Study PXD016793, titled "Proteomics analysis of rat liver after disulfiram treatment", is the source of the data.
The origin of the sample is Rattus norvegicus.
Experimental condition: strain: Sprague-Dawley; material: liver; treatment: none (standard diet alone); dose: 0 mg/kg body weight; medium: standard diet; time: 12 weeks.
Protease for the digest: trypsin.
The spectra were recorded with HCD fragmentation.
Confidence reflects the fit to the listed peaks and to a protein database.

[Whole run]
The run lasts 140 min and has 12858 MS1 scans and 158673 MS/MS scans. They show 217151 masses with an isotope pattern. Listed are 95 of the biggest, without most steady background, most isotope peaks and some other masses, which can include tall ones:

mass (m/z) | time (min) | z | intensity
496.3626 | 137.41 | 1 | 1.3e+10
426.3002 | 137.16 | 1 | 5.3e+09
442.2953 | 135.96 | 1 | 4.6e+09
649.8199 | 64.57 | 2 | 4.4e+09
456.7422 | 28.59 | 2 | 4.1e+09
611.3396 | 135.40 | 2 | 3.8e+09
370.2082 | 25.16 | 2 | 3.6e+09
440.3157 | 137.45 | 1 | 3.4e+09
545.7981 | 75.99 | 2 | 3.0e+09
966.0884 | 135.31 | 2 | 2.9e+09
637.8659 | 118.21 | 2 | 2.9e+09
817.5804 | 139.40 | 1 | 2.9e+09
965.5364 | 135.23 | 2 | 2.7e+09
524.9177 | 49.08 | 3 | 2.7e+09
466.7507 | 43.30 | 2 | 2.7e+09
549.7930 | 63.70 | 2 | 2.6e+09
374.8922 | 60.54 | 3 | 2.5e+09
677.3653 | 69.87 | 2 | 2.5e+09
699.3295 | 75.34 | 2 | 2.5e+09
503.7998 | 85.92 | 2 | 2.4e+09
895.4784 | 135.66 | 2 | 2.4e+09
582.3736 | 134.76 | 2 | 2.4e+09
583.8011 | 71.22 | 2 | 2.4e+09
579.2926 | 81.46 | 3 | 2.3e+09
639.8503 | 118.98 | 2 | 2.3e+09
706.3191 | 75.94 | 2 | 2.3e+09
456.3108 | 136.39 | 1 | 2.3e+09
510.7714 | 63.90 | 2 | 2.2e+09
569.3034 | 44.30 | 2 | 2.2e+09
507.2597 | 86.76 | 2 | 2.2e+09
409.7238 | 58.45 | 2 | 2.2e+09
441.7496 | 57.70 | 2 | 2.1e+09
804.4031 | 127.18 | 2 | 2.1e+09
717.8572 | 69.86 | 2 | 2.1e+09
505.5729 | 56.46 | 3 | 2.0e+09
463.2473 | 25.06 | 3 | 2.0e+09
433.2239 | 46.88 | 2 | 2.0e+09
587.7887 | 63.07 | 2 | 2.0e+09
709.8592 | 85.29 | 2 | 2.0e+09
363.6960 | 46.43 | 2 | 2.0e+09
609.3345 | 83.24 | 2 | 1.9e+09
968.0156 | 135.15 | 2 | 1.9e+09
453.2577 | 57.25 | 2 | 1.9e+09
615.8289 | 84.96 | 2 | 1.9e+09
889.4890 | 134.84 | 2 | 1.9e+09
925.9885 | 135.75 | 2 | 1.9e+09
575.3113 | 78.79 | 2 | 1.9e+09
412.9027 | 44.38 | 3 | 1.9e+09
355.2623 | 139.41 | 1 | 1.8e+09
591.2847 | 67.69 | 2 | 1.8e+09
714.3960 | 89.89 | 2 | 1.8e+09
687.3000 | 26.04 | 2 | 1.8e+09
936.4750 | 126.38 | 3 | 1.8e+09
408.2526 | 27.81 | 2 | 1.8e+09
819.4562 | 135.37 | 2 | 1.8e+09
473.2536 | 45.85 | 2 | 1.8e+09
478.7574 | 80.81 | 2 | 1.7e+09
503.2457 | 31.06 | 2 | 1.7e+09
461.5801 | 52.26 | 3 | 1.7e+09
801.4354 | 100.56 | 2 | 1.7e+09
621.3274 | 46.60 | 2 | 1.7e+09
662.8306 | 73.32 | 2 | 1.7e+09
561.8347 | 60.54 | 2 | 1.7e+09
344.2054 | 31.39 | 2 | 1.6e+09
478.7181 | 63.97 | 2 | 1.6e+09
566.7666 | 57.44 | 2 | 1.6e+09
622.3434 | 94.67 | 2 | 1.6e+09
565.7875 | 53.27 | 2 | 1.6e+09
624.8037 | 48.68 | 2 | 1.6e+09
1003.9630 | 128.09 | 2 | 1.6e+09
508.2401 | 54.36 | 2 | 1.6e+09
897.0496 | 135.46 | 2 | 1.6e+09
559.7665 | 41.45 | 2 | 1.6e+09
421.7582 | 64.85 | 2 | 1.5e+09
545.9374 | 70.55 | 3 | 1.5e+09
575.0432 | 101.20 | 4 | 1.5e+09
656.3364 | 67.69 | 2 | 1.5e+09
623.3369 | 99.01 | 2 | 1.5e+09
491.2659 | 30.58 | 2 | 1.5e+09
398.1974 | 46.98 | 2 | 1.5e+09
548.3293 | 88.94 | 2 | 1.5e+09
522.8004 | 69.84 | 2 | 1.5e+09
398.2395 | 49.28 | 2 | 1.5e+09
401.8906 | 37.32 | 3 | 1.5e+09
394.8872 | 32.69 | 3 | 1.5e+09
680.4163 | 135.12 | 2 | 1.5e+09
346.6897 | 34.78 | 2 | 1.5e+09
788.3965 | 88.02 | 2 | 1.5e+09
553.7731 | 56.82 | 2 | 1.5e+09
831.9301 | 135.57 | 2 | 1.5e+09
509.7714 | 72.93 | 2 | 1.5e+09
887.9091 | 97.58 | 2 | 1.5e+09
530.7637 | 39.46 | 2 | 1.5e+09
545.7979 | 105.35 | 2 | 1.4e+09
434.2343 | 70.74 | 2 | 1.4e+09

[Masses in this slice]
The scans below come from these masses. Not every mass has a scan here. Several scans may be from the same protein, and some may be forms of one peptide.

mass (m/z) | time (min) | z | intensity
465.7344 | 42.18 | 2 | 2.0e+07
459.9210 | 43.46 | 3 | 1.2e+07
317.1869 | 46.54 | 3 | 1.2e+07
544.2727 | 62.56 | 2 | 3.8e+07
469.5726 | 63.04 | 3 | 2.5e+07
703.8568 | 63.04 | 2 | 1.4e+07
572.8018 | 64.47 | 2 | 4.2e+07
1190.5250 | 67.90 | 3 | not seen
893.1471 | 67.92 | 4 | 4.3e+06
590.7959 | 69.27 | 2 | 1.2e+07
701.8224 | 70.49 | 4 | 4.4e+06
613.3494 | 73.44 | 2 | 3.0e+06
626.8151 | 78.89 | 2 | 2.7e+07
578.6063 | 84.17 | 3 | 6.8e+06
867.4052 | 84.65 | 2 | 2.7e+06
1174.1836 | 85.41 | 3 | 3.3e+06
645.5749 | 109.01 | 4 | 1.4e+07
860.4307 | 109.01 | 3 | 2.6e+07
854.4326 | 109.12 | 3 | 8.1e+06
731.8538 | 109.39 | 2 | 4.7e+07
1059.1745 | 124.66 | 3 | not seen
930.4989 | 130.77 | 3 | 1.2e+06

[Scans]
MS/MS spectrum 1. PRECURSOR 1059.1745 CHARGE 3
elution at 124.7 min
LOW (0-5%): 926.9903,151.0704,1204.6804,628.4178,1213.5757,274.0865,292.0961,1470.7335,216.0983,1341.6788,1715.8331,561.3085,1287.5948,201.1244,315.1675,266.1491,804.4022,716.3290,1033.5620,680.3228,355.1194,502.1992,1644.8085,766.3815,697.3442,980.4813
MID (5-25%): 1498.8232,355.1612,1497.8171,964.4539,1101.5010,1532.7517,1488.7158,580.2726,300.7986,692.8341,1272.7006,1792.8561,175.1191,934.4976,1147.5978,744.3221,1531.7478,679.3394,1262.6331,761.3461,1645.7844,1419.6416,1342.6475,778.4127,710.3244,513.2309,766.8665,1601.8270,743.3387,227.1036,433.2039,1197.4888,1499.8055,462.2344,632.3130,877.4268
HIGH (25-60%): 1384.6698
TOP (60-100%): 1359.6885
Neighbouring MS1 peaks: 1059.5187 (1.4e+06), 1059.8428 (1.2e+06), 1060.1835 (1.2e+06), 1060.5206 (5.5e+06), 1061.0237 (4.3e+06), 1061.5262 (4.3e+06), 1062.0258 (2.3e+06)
Assignment: SGAVFVVFVAGDDEQSTQM[Oxidation]AASWEDEKVR isolated at M+1
Confidence: 45%
Could also be: something else (55%)
Source protein: UBX domain-containing protein 4 (Ubxn4, Q5HZY0), if the peptide is right
Peaks accounted for:
175.1191	y1
216.0983	b3
315.1675	b4
462.2344	b5
561.3085	b6

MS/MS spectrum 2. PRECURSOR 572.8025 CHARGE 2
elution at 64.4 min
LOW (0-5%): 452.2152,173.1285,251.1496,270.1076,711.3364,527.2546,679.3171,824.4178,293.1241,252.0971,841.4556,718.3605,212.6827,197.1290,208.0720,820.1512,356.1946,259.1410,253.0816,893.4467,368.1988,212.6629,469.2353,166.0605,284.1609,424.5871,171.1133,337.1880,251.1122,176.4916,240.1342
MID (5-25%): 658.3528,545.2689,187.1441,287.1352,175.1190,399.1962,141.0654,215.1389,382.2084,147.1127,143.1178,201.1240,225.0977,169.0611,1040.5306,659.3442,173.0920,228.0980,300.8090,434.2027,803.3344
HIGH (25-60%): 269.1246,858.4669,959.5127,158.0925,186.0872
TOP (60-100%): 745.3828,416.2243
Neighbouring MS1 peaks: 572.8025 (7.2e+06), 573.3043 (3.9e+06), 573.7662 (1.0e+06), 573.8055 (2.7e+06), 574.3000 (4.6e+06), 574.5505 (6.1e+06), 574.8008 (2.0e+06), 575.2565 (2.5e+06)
Assignment: NATLSLEPGSR
Confidence: 99%
Could also be: n/a
Source protein: Acyl-coenzyme A thioesterase 2, mitochondrial (Acot2, O55171)
Peaks accounted for:
158.0925	a2
169.0611	b2-NH3
173.0920	int. AT
173.1285	int. LS-CO
175.1190	y1
186.0872	b2
187.1441	int. TL-CO
197.1290	int. TL-H2O
201.1240	int. LS
215.1389	int. TL
259.1410	a3
269.1246	b3-H2O
270.1076	b3-NH3
287.1352	b3
382.2084	b4-H2O
399.1962	y4-NH3
416.2243	y4
469.2353	b5-H2O
527.2546	y5-H2O
545.2689	y5
658.3528	y6
745.3828	y7
858.4669	y8
959.5127	y9

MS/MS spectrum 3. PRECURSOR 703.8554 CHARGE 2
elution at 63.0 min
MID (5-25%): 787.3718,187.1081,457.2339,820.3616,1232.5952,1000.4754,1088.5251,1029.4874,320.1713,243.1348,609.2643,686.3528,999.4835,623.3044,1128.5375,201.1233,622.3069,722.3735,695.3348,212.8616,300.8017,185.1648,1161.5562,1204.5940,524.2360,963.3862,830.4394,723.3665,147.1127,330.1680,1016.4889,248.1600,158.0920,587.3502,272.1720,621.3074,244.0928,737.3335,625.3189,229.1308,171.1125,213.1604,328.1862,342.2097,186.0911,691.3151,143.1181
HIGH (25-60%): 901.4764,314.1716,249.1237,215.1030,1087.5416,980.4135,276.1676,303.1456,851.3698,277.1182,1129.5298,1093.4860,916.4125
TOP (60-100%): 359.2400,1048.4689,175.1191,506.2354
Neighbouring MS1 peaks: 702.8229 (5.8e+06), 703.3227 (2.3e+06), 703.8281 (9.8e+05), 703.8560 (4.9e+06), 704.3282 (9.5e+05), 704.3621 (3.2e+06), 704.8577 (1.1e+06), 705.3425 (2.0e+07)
Assignment: YRADAGGELDLAR
Confidence: 99%
Could also be: n/a
Source protein: Acyl-coenzyme A thioesterase 2, mitochondrial (Acot2, O55171)
Peaks accounted for:
158.0920	y1-NH3
175.1191	y1
229.1308	y2-NH3
243.1348	int. EL
244.0928	int. DAG
303.1456	b2-NH3
320.1713	b2
342.2097	y3-NH3
359.2400	y3
457.2339	y4-NH3
506.2354	b4
587.3502	y5
691.3151	b7
695.3348	prec-NH3++
820.3616	b8
830.4394	y8
901.4764	y9
916.4125	b9-NH3
999.4835	y10-NH3
1016.4889	y10
1048.4689	b10
1087.5416	y11
1161.5562	b11
1204.5940	a12
1232.5952	b12

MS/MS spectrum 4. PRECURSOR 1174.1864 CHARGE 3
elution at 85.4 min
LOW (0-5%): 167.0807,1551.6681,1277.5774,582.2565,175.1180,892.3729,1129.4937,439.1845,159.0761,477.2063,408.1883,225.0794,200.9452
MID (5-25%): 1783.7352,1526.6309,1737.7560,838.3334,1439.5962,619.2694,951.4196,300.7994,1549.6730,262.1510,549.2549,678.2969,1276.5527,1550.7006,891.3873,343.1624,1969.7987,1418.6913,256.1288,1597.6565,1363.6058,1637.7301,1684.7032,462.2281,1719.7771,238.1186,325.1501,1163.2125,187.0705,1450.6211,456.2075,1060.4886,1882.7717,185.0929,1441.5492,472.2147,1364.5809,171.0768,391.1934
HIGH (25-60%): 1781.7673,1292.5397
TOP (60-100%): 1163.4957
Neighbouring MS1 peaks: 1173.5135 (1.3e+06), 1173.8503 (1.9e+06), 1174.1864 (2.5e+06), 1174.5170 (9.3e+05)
Assignment: GETSVTNDKQSESSVSTPSASFEPDIC[Carbamidomethyl]ESAESR isolated at M+2
Confidence: 99%
Could also be: n/a
Source protein: UBX domain-containing protein 4 (Ubxn4, Q5HZY0)
Peaks accounted for:
159.0761	a2
167.0807	int. PS-H2O
175.1180	y1
185.0929	int. PS
187.0705	b2
238.1186	int. PSA-H2O
256.1288	int. PSA
262.1510	y2
343.1624	int. PSAS
391.1934	y3
456.2075	b5-H2O
462.2281	y4
549.2549	y5
582.2565	y10++
619.2694	int. PSASFE
678.2969	y6
838.3334	y7
891.3873	y16++
951.4196	y8
1060.4886	b10
1129.4937	b11-H2O
1163.4957	y10
1276.5527	b12
1292.5397	y11
1363.6058	b13
1439.5962	y12
1450.6211	b14
1526.6309	y13
1549.6730	b15
1597.6565	y14
1684.7032	y15
1719.7771	b17-H2O
1737.7560	b17
1781.7673	y16

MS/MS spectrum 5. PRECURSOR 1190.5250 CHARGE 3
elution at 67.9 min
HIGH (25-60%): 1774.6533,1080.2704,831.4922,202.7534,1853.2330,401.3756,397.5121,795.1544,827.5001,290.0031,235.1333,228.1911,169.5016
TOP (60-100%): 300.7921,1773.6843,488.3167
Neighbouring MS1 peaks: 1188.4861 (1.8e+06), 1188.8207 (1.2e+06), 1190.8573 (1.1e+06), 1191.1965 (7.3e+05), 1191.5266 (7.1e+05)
Assignment: SDTAAGGEC[Carbamidomethyl]AGHDSLSQEPPGC[Carbamidomethyl]SNQRPAEDLTVR
Confidence: 60%
Could also be: something else (40%)
Source protein: UBX domain-containing protein 4 (Ubxn4, Q5HZY0), if the peptide is right
Peaks accounted for:
488.3167	y4
1773.6843	b18

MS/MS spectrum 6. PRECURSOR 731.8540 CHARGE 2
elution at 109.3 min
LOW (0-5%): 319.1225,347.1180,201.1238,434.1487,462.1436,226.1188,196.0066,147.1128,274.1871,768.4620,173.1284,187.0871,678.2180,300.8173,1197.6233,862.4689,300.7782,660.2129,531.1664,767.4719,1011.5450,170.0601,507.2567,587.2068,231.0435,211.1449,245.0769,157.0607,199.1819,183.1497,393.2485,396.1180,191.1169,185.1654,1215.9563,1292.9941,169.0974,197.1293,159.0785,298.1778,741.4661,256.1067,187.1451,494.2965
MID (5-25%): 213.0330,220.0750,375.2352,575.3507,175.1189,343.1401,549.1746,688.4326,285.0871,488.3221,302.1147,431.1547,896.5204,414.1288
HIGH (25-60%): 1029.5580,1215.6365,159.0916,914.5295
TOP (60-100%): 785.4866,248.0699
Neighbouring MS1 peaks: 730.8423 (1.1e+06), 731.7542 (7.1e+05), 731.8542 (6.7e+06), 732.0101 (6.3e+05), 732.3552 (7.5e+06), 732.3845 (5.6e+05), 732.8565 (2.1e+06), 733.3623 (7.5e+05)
Assignment: SC[Carbamidomethyl]WDEPLSITVR
Confidence: 99%
Could also be: n/a
Source protein: Acyl-coenzyme A thioesterase 2, mitochondrial (Acot2, O55171) (or a close relative)
Peaks accounted for:
159.0916	W immonium
173.1284	int. LS-CO
175.1189	y1
183.1497	int. PL-CO
201.1238	int. LS
211.1449	int. PL
220.0750	a2
245.0769	int. DE
248.0699	b2
274.1871	y2
298.1778	int. PLS
302.1147	int. WD
319.1225	int. C[Carbamidomethyl]W-CO
347.1180	int. C[Carbamidomethyl]W
375.2352	y3
393.2485	y7++
431.1547	int. WDE
434.1487	b3
462.1436	int. C[Carbamidomethyl]WD
488.3221	y4
531.1664	b4-H2O
549.1746	b4
575.3507	y5
660.2129	b5-H2O
678.2180	b5
688.4326	y6
767.4719	y7-H2O
768.4620	y7-NH3
785.4866	y7
896.5204	y8-H2O
914.5295	y8
1011.5450	y9-H2O
1029.5580	y9
1197.6233	y10-H2O
1215.6365	y10

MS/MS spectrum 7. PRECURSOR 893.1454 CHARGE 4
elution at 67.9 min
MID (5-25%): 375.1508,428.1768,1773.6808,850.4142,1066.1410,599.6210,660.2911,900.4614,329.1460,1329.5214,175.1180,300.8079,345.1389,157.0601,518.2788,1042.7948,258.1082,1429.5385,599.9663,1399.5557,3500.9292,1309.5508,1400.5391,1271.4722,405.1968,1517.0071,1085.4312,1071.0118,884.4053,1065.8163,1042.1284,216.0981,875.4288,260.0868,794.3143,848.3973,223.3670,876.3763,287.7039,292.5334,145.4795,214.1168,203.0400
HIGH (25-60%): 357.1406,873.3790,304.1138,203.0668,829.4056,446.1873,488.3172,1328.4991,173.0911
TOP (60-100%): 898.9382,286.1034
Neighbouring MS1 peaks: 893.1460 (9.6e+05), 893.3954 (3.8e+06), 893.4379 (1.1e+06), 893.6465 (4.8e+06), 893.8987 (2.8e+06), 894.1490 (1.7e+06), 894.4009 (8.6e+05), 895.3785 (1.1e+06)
Assignment: SDTAAGGEC[Carbamidomethyl]AGHDSLSQEPPGC[Carbamidomethyl]SNQRPAEDLTVR
Confidence: 90%
Could also be: n/a
Source protein: UBX domain-containing protein 4 (Ubxn4, Q5HZY0)
Peaks accounted for:
173.0911	int. TA
175.1180	y1
203.0668	b2
216.0981	int. SQ
258.1082	int. QE
286.1034	b3-H2O
304.1138	b3
345.1389	int. SQE
357.1406	b4-H2O
375.1508	b4
428.1768	b5-H2O
446.1873	b5
488.3172	y4
599.6210	y16+++
850.4142	y15++
898.9382	y16++
900.4614	y8
1042.1284	y29+++
1065.8163	y30+++
1071.0118	y19++
1429.5385	b15
1773.6808	b18

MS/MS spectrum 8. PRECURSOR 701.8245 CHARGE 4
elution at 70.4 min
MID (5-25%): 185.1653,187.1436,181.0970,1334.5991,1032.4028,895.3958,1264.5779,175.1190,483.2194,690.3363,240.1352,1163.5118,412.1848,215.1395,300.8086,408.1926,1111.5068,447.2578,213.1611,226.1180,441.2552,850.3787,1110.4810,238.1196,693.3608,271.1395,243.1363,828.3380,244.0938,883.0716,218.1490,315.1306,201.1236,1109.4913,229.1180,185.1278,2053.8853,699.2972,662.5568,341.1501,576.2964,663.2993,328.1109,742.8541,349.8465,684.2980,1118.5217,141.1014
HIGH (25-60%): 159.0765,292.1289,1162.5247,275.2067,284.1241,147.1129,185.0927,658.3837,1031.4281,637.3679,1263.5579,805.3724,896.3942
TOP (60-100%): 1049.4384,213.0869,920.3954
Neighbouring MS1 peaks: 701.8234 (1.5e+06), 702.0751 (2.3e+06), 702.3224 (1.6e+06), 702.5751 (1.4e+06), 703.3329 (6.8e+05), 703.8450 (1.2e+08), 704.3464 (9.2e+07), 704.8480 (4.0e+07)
Assignment: GTPDAGAASEEKGDIAATLEDDNEGDKK
Confidence: 90%
Could also be: n/a
Source protein: Eukaryotic translation initiation factor 5B (Eif5b, B2GUV7)
Peaks accounted for:
147.1129	y1
159.0765	b2
238.1196	b3-H2O
244.0938	int. DAG
271.1395	int. AGAA
275.2067	y2
284.1241	int. PDA
315.1306	int. DAGA
412.1848	int. PDAGA
447.2578	y4
483.2194	int. PDAGAA
576.2964	y5
690.3363	y6
805.3724	y7
850.3787	y25+++
920.3954	y8
1031.4281	y9-H2O
1032.4028	y9-NH3
1049.4384	y9
1109.4913	y21-NH3++
1162.5247	y10
1263.5579	y11
1334.5991	y12

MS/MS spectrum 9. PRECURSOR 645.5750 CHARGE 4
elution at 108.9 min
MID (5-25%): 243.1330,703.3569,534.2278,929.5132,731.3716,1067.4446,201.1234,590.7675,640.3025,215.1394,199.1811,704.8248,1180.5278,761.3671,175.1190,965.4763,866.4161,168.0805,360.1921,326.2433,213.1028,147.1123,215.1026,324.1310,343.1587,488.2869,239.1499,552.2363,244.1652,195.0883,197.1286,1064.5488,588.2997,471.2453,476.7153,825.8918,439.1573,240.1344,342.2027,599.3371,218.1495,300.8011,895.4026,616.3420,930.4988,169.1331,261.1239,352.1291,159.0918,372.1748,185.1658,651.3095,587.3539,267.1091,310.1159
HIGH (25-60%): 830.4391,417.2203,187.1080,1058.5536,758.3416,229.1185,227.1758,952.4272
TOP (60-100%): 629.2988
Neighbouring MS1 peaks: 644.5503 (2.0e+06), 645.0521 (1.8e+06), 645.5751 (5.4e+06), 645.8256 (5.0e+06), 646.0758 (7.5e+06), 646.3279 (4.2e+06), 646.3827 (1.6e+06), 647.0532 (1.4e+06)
Assignment: DVQKPYVVELEVLDGHEPDGGQR
Confidence: 99%
Could also be: n/a
Source protein: Acyl-coenzyme A thioesterase 2, mitochondrial (Acot2, O55171)
Peaks accounted for:
175.1190	y1
187.1080	a2
195.0883	int. GH
201.1234	int. VE-CO
215.1026	b2
215.1394	int. EL-CO
229.1185	int. VE
243.1330	int. EL
261.1239	int. PY
267.1091	int. HE
310.1159	int. DGH
324.1310	int. GHE
342.2027	int. VEL
343.1587	b3
360.1921	int. PYV
372.1748	int. ELE
417.2203	y4
439.1573	int. DGHE
471.2453	int. VELE
476.7153	y9++
488.2869	int. KPYV
534.2278	y10++
588.2997	int. PYVVE
590.7675	y11++
629.2988	y6
640.3025	y12++
704.8248	y13++
731.3716	b6
758.3416	y7
761.3671	y14++
825.8918	y15++
830.4391	b7
866.4161	y16-H2O++
895.4026	y8
929.5132	b8
952.4272	y9
1058.5536	b9
1067.4446	y10
1180.5278	y11

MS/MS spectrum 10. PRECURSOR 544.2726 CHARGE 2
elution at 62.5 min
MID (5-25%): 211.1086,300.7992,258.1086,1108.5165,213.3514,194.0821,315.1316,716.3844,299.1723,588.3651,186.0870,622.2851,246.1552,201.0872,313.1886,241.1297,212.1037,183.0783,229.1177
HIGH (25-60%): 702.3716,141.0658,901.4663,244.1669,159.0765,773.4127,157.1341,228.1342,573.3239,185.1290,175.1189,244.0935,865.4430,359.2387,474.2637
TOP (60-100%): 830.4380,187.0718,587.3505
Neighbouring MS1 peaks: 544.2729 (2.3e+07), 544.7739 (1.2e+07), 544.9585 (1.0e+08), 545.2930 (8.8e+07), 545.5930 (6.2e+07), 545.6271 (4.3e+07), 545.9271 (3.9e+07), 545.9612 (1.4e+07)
Against scan 3, the neutral mass is about 319.17 Da lighter. The peaks in common include that scan's y1, y3, y5, y8 and y9. Moved by the same mass: scan 3's b4 to 187.0718 (b2 here).
Assignment: ADAGGELDLAR
Confidence: 99%
Could also be: n/a
Source protein: Acyl-coenzyme A thioesterase 2, mitochondrial (Acot2, O55171)
Peaks accounted for:
157.1341	int. LA-CO
159.0765	a2
175.1189	y1
185.1290	int. LA
186.0870	int. AGG
187.0718	b2
229.1177	int. LD
244.0935	int. DAG
246.1552	y2
258.1086	b3
315.1316	b4
359.2387	y3
474.2637	y4
587.3505	y5
716.3844	y6
773.4127	y7
830.4380	y8
901.4663	y9

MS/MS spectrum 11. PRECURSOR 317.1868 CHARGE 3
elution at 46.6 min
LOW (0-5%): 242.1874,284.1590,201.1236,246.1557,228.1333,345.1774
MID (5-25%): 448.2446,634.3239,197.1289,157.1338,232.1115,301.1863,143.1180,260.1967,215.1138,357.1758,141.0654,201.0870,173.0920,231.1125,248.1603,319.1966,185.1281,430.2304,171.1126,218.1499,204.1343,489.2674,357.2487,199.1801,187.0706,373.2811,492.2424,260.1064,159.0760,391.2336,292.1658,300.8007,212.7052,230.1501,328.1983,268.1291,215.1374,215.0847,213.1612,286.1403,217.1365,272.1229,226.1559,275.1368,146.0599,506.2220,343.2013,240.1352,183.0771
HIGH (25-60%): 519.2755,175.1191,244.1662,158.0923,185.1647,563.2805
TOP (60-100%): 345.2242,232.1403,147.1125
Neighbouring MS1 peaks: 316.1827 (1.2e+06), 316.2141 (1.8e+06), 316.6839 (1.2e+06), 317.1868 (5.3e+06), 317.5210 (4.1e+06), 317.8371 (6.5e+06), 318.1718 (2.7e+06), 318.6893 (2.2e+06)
Assignment: YKEALLGR
Confidence: 80%
Could also be: something else (20%)
Source protein: Rho GDP-dissociation inhibitor 1 (Arhgdia, Q5XI73), if the peptide is right
Peaks accounted for:
158.0923	y1-NH3
175.1191	y1
215.1138	y2-NH3
232.1403	y2
275.1368	b2-NH3
292.1658	b2
328.1983	y3-NH3
345.2242	y3
492.2424	b4

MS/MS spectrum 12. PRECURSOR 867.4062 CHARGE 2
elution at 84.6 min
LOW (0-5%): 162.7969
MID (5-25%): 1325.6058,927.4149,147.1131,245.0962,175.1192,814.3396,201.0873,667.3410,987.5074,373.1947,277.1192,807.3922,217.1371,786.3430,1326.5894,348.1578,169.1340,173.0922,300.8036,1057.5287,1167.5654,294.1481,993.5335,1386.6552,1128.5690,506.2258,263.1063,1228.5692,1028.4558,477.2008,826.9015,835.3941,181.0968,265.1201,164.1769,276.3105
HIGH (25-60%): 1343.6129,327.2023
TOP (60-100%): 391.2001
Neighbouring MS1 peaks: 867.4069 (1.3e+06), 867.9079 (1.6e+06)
Assignment: EAFEEAHLTSLDPM[Oxidation]K
Confidence: 99%
Could also be: n/a
Source protein: Pyridoxine-5'-phosphate oxidase (Pnpo, O88794)
Peaks accounted for:
147.1131	y1
173.0922	a2
201.0873	b2
245.0962	int. PM[Oxidation]
277.1192	y2-NH3
294.1481	y2
327.2023	y3-CH4SO
348.1578	b3
391.2001	y3
477.2008	b4
506.2258	y4
786.3430	a7
807.3922	y7
814.3396	b7
927.4149	b8
993.5335	y9-CH4SO
1028.4558	b9
1057.5287	y9
1128.5690	y10
1228.5692	b11
1325.6058	b12-H2O
1343.6129	b12
1386.6552	y12

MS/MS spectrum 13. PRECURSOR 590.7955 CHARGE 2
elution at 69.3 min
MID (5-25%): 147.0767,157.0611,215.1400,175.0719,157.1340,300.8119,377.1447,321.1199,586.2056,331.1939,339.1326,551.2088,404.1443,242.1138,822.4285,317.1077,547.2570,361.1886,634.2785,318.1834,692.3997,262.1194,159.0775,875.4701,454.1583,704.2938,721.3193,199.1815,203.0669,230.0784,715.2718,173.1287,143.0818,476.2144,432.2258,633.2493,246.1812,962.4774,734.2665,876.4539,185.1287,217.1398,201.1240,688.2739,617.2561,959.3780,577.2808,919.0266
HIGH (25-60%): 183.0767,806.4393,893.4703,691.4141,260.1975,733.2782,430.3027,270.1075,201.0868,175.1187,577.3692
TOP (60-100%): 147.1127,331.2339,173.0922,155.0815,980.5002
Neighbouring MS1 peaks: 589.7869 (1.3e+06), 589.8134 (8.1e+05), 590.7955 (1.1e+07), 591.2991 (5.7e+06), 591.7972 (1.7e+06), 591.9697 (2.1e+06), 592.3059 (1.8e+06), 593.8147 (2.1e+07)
Assignment: EASSDNFVAIK
Confidence: 99%
Could also be: n/a
Source protein: UBX domain-containing protein 4 (Ubxn4, Q5HZY0)
Peaks accounted for:
147.0767	int. SS-CO
147.1127	y1
157.0611	int. SS-H2O
157.1340	int. AI-CO
159.0775	int. AS
173.0922	a2
175.0719	int. SS
183.0767	b2-H2O
185.1287	int. AI
201.0868	b2
203.0669	int. SD
230.0784	int. DN
260.1975	y2
262.1194	int. NF
270.1075	b3-H2O
317.1077	int. SDN
318.1834	int. FVA
331.2339	y3
361.1886	int. NFV
377.1447	int. DNF
404.1443	int. SSDN
430.3027	y4
432.2258	int. NFVA
476.2144	int. DNFV
577.3692	y5
586.2056	b6-H2O
691.4141	y6
733.2782	b7-H2O
734.2665	b7-NH3
806.4393	y7
876.4539	y8-NH3
893.4703	y8
980.5002	y9

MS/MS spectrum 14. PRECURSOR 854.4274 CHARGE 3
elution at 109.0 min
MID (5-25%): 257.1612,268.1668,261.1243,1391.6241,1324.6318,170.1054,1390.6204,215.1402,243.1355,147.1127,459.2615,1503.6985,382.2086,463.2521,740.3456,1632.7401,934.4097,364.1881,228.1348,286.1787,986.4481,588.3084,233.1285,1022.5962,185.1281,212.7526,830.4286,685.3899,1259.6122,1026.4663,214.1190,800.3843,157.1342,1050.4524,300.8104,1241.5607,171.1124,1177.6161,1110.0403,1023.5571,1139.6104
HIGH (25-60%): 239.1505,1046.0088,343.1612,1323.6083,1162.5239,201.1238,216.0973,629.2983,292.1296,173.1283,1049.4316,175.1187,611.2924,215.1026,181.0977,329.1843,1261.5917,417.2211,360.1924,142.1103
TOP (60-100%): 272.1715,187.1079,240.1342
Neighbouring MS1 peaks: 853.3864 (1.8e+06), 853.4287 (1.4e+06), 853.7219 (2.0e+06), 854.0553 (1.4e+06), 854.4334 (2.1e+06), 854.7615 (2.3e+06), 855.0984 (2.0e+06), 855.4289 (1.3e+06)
Against scan 9, this peptide measures about 18.01 Da lighter. Recurring here: that scan's b2, b3, b7, y1, y4 and y6. Moved by the same mass: scan 9's y7 to 740.3456, y9 to 934.4097, y10 to 1049.4316, y11 to 1162.5239.
Assignment: DVQKPYVVELEVLDGHE[Dehydrated]PDGGQR
Confidence: 55%
Could also be: DVQKPYVVELEVLDGHEPD[Dehydrated]GGQR (20%); DVQKPYVVELEVLD[Dehydrated]GHEPDGGQR (10%); something else (15%)
The peaks do not settle the modification site.
Source protein: Acyl-coenzyme A thioesterase 2, mitochondrial (Acot2, O55171)
Peaks accounted for (top candidate):
175.1187	y1
187.1079	a2
215.1026	b2
343.1612	b3
360.1924	y3
417.2211	y4
459.2615	int. PYVV
611.2924	y6-H2O
629.2983	y6
740.3456	y7
830.4286	b7
934.4097	y9
1046.0088	y19++
1049.4316	y10
1110.0403	y20++
1162.5239	y11
1261.5917	y12
1390.6204	y13
1391.6241	y13 M+1
1503.6985	y14
1632.7401	y15

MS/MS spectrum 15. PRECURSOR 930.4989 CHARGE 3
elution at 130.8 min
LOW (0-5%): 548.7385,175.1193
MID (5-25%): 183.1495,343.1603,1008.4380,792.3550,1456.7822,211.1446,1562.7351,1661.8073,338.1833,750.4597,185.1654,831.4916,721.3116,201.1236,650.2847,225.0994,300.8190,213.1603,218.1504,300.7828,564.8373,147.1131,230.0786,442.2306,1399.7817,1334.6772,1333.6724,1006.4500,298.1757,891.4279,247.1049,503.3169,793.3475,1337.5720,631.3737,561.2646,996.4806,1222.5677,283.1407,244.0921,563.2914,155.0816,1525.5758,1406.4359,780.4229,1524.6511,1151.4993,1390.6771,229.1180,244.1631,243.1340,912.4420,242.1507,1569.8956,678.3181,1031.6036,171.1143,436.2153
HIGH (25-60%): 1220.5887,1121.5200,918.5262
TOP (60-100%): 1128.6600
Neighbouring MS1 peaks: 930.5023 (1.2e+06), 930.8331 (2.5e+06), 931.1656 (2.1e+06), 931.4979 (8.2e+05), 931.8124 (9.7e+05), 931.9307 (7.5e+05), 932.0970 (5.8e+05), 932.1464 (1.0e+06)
Assignment: SHLPQDSQDLVLGGDVPISSIQATIAK
Confidence: 99%
Could also be: n/a
Source protein: Tyrosine-protein phosphatase non-receptor type 23 (Ptpn23, O88902)
Peaks accounted for:
147.1131	y1
171.1143	int. LG
183.1495	int. LP-CO
185.1654	int. LV-CO
201.1236	y2-NH3
211.1446	int. LP
213.1603	int. LV
218.1504	y2
225.0994	b2
229.1180	int. DL
230.0786	int. GGD
242.1507	int. IQ
244.0921	int. QD
298.1757	int. PIS
338.1833	b3
343.1603	int. LGGD
503.3169	y5
561.2646	b10++
563.2914	b5
564.8373	y11++
631.3737	y6
678.3181	b6
831.4916	y8
918.5262	y9
1008.4380	b9
1031.6036	y10
1121.5200	b10
1128.6600	y11
1220.5887	b11
1333.6724	b12
1334.6772	b12 M+1
1390.6771	b13
1399.7817	y14
1456.7822	y15
1562.7351	b15
1569.8956	y16
1661.8073	b16

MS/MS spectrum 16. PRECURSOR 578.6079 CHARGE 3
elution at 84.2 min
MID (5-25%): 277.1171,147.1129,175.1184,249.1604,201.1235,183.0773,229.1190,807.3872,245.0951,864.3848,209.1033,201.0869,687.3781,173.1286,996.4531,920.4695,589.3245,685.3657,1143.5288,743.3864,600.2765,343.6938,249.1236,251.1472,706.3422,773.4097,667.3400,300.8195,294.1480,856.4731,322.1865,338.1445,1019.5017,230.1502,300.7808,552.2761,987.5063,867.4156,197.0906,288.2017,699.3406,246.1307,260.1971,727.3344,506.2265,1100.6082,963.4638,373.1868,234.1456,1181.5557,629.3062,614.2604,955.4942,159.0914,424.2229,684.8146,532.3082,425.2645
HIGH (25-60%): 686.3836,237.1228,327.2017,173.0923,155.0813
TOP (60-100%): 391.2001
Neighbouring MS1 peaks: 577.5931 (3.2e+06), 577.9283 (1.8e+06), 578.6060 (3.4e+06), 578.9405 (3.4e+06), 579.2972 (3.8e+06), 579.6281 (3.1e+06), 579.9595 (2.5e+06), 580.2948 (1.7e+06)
The same neutral mass as scan 12, in a different charge state and at about the same time. The peaks in common include scan 12's b2, y1, y2, y3, y4 and y7.
Assignment: EAFEEAHLTSLDPM[Oxidation]K
Confidence: 99%
Could also be: n/a
Source protein: Pyridoxine-5'-phosphate oxidase (Pnpo, O88794)
Peaks accounted for:
147.1129	y1
173.0923	a2
183.0773	b2-H2O
201.0869	b2
230.1502	y2-CH4SO
277.1171	y2-NH3
294.1480	y2
322.1865	int. AHL
327.2017	y3-CH4SO
338.1445	int. EAH
373.1868	y3-H2O
391.2001	y3
506.2265	y4
629.3062	y11++
706.3422	y6
743.3864	y7-CH4SO
807.3872	y7
856.4731	y8-CH4SO
920.4695	y8
Apparently also in the isolation window: TYFSHIDVSPGSAQVK (3+), giving y5 532.3082, y6 589.3245, y7 686.3836, y8 773.4097, b7 864.3848, y10 987.5063

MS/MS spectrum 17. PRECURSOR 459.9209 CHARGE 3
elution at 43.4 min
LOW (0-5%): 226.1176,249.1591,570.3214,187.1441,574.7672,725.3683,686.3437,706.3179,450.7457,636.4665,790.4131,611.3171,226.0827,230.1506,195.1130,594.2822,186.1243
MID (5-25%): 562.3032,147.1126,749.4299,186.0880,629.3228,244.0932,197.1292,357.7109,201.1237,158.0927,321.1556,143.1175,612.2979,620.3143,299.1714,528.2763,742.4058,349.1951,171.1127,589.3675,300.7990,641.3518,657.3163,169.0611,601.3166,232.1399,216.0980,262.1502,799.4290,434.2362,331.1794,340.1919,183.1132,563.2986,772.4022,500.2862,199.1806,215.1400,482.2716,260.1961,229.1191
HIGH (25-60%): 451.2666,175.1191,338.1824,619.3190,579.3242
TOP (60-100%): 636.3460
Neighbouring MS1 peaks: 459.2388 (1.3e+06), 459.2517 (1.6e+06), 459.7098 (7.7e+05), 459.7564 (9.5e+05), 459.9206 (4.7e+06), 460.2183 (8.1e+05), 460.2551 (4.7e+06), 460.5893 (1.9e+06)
Assignment: KKNEELGQLYR
Confidence: 99%
Could also be: n/a
Source protein: Pyridoxine-5'-phosphate oxidase (Pnpo, O88794)
Peaks accounted for:
143.1175	int. LG-CO
158.0927	y1-NH3
171.1127	int. LG
175.1191	y1
186.0880	int. GQ
186.1243	b3++
216.0980	int. NE-CO
226.0827	int. NE-H2O
244.0932	int. NE
299.1714	int. LGQ
321.1556	y2-NH3
338.1824	y2
434.2362	y3-NH3
451.2666	y3
482.2716	b4-H2O
500.2862	b4
562.3032	y4-NH3
579.3242	y4
611.3171	b5-H2O
612.2979	b5-NH3
619.3190	y5-NH3
629.3228	b5
636.3460	y5
742.4058	b6
749.4299	y6
799.4290	b7

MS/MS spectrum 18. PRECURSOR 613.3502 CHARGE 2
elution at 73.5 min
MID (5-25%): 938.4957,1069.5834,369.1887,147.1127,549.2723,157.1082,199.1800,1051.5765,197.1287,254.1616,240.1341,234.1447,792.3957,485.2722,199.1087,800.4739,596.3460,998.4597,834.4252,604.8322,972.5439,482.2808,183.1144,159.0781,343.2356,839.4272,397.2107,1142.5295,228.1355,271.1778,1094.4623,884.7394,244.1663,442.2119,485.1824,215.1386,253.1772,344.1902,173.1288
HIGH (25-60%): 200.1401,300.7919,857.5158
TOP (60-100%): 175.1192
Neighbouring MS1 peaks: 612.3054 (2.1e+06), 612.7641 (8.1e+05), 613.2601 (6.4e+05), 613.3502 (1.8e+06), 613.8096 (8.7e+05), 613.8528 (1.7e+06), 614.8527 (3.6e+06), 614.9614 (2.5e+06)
Assignment: RPDEEVLVLR
Confidence: 99%
Could also be: n/a
Source protein: Eukaryotic translation initiation factor 5B (Eif5b, B2GUV7)
Peaks accounted for:
157.1082	y1-H2O
175.1192	y1
254.1616	b2
271.1778	y2-NH3
369.1887	b3
604.8322	prec-NH3++
839.4272	b7
857.5158	y7
938.4957	b8
972.5439	y8
1051.5765	b9
1069.5834	y9

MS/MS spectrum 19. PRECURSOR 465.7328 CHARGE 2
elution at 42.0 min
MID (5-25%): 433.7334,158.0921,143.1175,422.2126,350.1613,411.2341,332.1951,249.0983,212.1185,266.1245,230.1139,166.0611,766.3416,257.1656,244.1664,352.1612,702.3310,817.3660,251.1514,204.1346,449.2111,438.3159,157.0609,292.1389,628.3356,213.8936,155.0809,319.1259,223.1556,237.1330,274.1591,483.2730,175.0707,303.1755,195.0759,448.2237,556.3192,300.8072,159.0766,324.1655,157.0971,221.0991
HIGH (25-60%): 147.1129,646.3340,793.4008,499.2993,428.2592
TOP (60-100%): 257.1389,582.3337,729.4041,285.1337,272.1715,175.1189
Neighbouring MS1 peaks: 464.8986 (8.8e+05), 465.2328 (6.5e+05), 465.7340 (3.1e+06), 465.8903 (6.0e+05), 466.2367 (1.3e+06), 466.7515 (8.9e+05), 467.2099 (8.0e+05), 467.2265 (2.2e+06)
Assignment: HFM[Oxidation]APGVR
Confidence: 99%
Could also be: n/a
Source protein: Acyl-coenzyme A thioesterase 2, mitochondrial (Acot2, O55171) (or a close relative)
Peaks accounted for:
158.0921	y1-NH3
175.1189	y1
257.1389	a2
285.1337	b2
411.2341	y4-NH3
428.2592	y4
433.7334	prec-CH4SO++
499.2993	y5
582.3337	y6-CH4SO
646.3340	y6
729.4041	y7-CH4SO
793.4008	y7

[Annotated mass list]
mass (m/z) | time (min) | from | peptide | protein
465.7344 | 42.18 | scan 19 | HFM[Oxidation]APGVR | Acot2 (or a close relative)
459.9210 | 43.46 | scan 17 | KKNEELGQLYR | Pnpo
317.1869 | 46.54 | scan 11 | YKEALLGR (uncertain) | Arhgdia, if the peptide is right
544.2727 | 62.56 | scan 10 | ADAGGELDLAR | Acot2
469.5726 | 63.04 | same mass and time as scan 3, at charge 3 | YRADAGGELDLAR | Acot2
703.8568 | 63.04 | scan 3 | YRADAGGELDLAR | Acot2
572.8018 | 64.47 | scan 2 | NATLSLEPGSR | Acot2
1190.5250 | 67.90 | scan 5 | SDTAAGGEC[Carbamidomethyl]AGHDSLSQEPPGC[Carbamidomethyl]SNQRPAEDLTVR (uncertain) | Ubxn4, if the peptide is right
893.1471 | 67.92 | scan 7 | SDTAAGGEC[Carbamidomethyl]AGHDSLSQEPPGC[Carbamidomethyl]SNQRPAEDLTVR | Ubxn4
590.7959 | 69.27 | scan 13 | EASSDNFVAIK | Ubxn4
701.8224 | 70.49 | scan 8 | GTPDAGAASEEKGDIAATLEDDNEGDKK | Eif5b
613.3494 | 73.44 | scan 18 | RPDEEVLVLR | Eif5b
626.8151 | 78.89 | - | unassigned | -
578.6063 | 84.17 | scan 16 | EAFEEAHLTSLDPM[Oxidation]K | Pnpo
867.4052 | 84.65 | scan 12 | EAFEEAHLTSLDPM[Oxidation]K | Pnpo
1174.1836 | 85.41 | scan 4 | GETSVTNDKQSESSVSTPSASFEPDIC[Carbamidomethyl]ESAESR isolated at M+2 | Ubxn4
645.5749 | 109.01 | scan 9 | DVQKPYVVELEVLDGHEPDGGQR | Acot2
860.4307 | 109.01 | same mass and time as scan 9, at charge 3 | DVQKPYVVELEVLDGHEPDGGQR | Acot2
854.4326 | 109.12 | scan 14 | DVQKPYVVELEVLDGHE[Dehydrated]PDGGQR (site uncertain) | Acot2
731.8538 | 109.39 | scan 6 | SC[Carbamidomethyl]WDEPLSITVR | Acot2 (or a close relative)
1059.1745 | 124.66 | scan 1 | SGAVFVVFVAGDDEQSTQM[Oxidation]AASWEDEKVR isolated at M+1 (only a guess) | Ubxn4, if the peptide is right
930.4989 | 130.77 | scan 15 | SHLPQDSQDLVLGGDVPISSIQATIAK | Ptpn23

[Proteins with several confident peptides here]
- Scans 2, 3, 6, 9, 10, 14 and 19: 6 peptides of Acyl-coenzyme A thioesterase 2, mitochondrial (Acot2, O55171). These scans cover residues 43-65, 93-105, 138-160 and 169-176 of its 453 residues. 2 of the peptides could also come from a close relative.
- Scans 4, 7 and 13: 3 peptides of UBX domain-containing protein 4 (Ubxn4, Q5HZY0). These scans cover residues 47-57, 117-149 and 164-197 of its 506 residues. Scans 1 and 5 may belong here too.
- Scans 8 and 18: 2 peptides of Eukaryotic translation initiation factor 5B (Eif5b, B2GUV7). These scans cover residues 276-313 of its 1216 residues.
- Scans 12, 16 and 17: 2 peptides of Pyridoxine-5'-phosphate oxidase (Pnpo, O88794). These scans cover residues 46-60 and 186-196 of its 261 residues.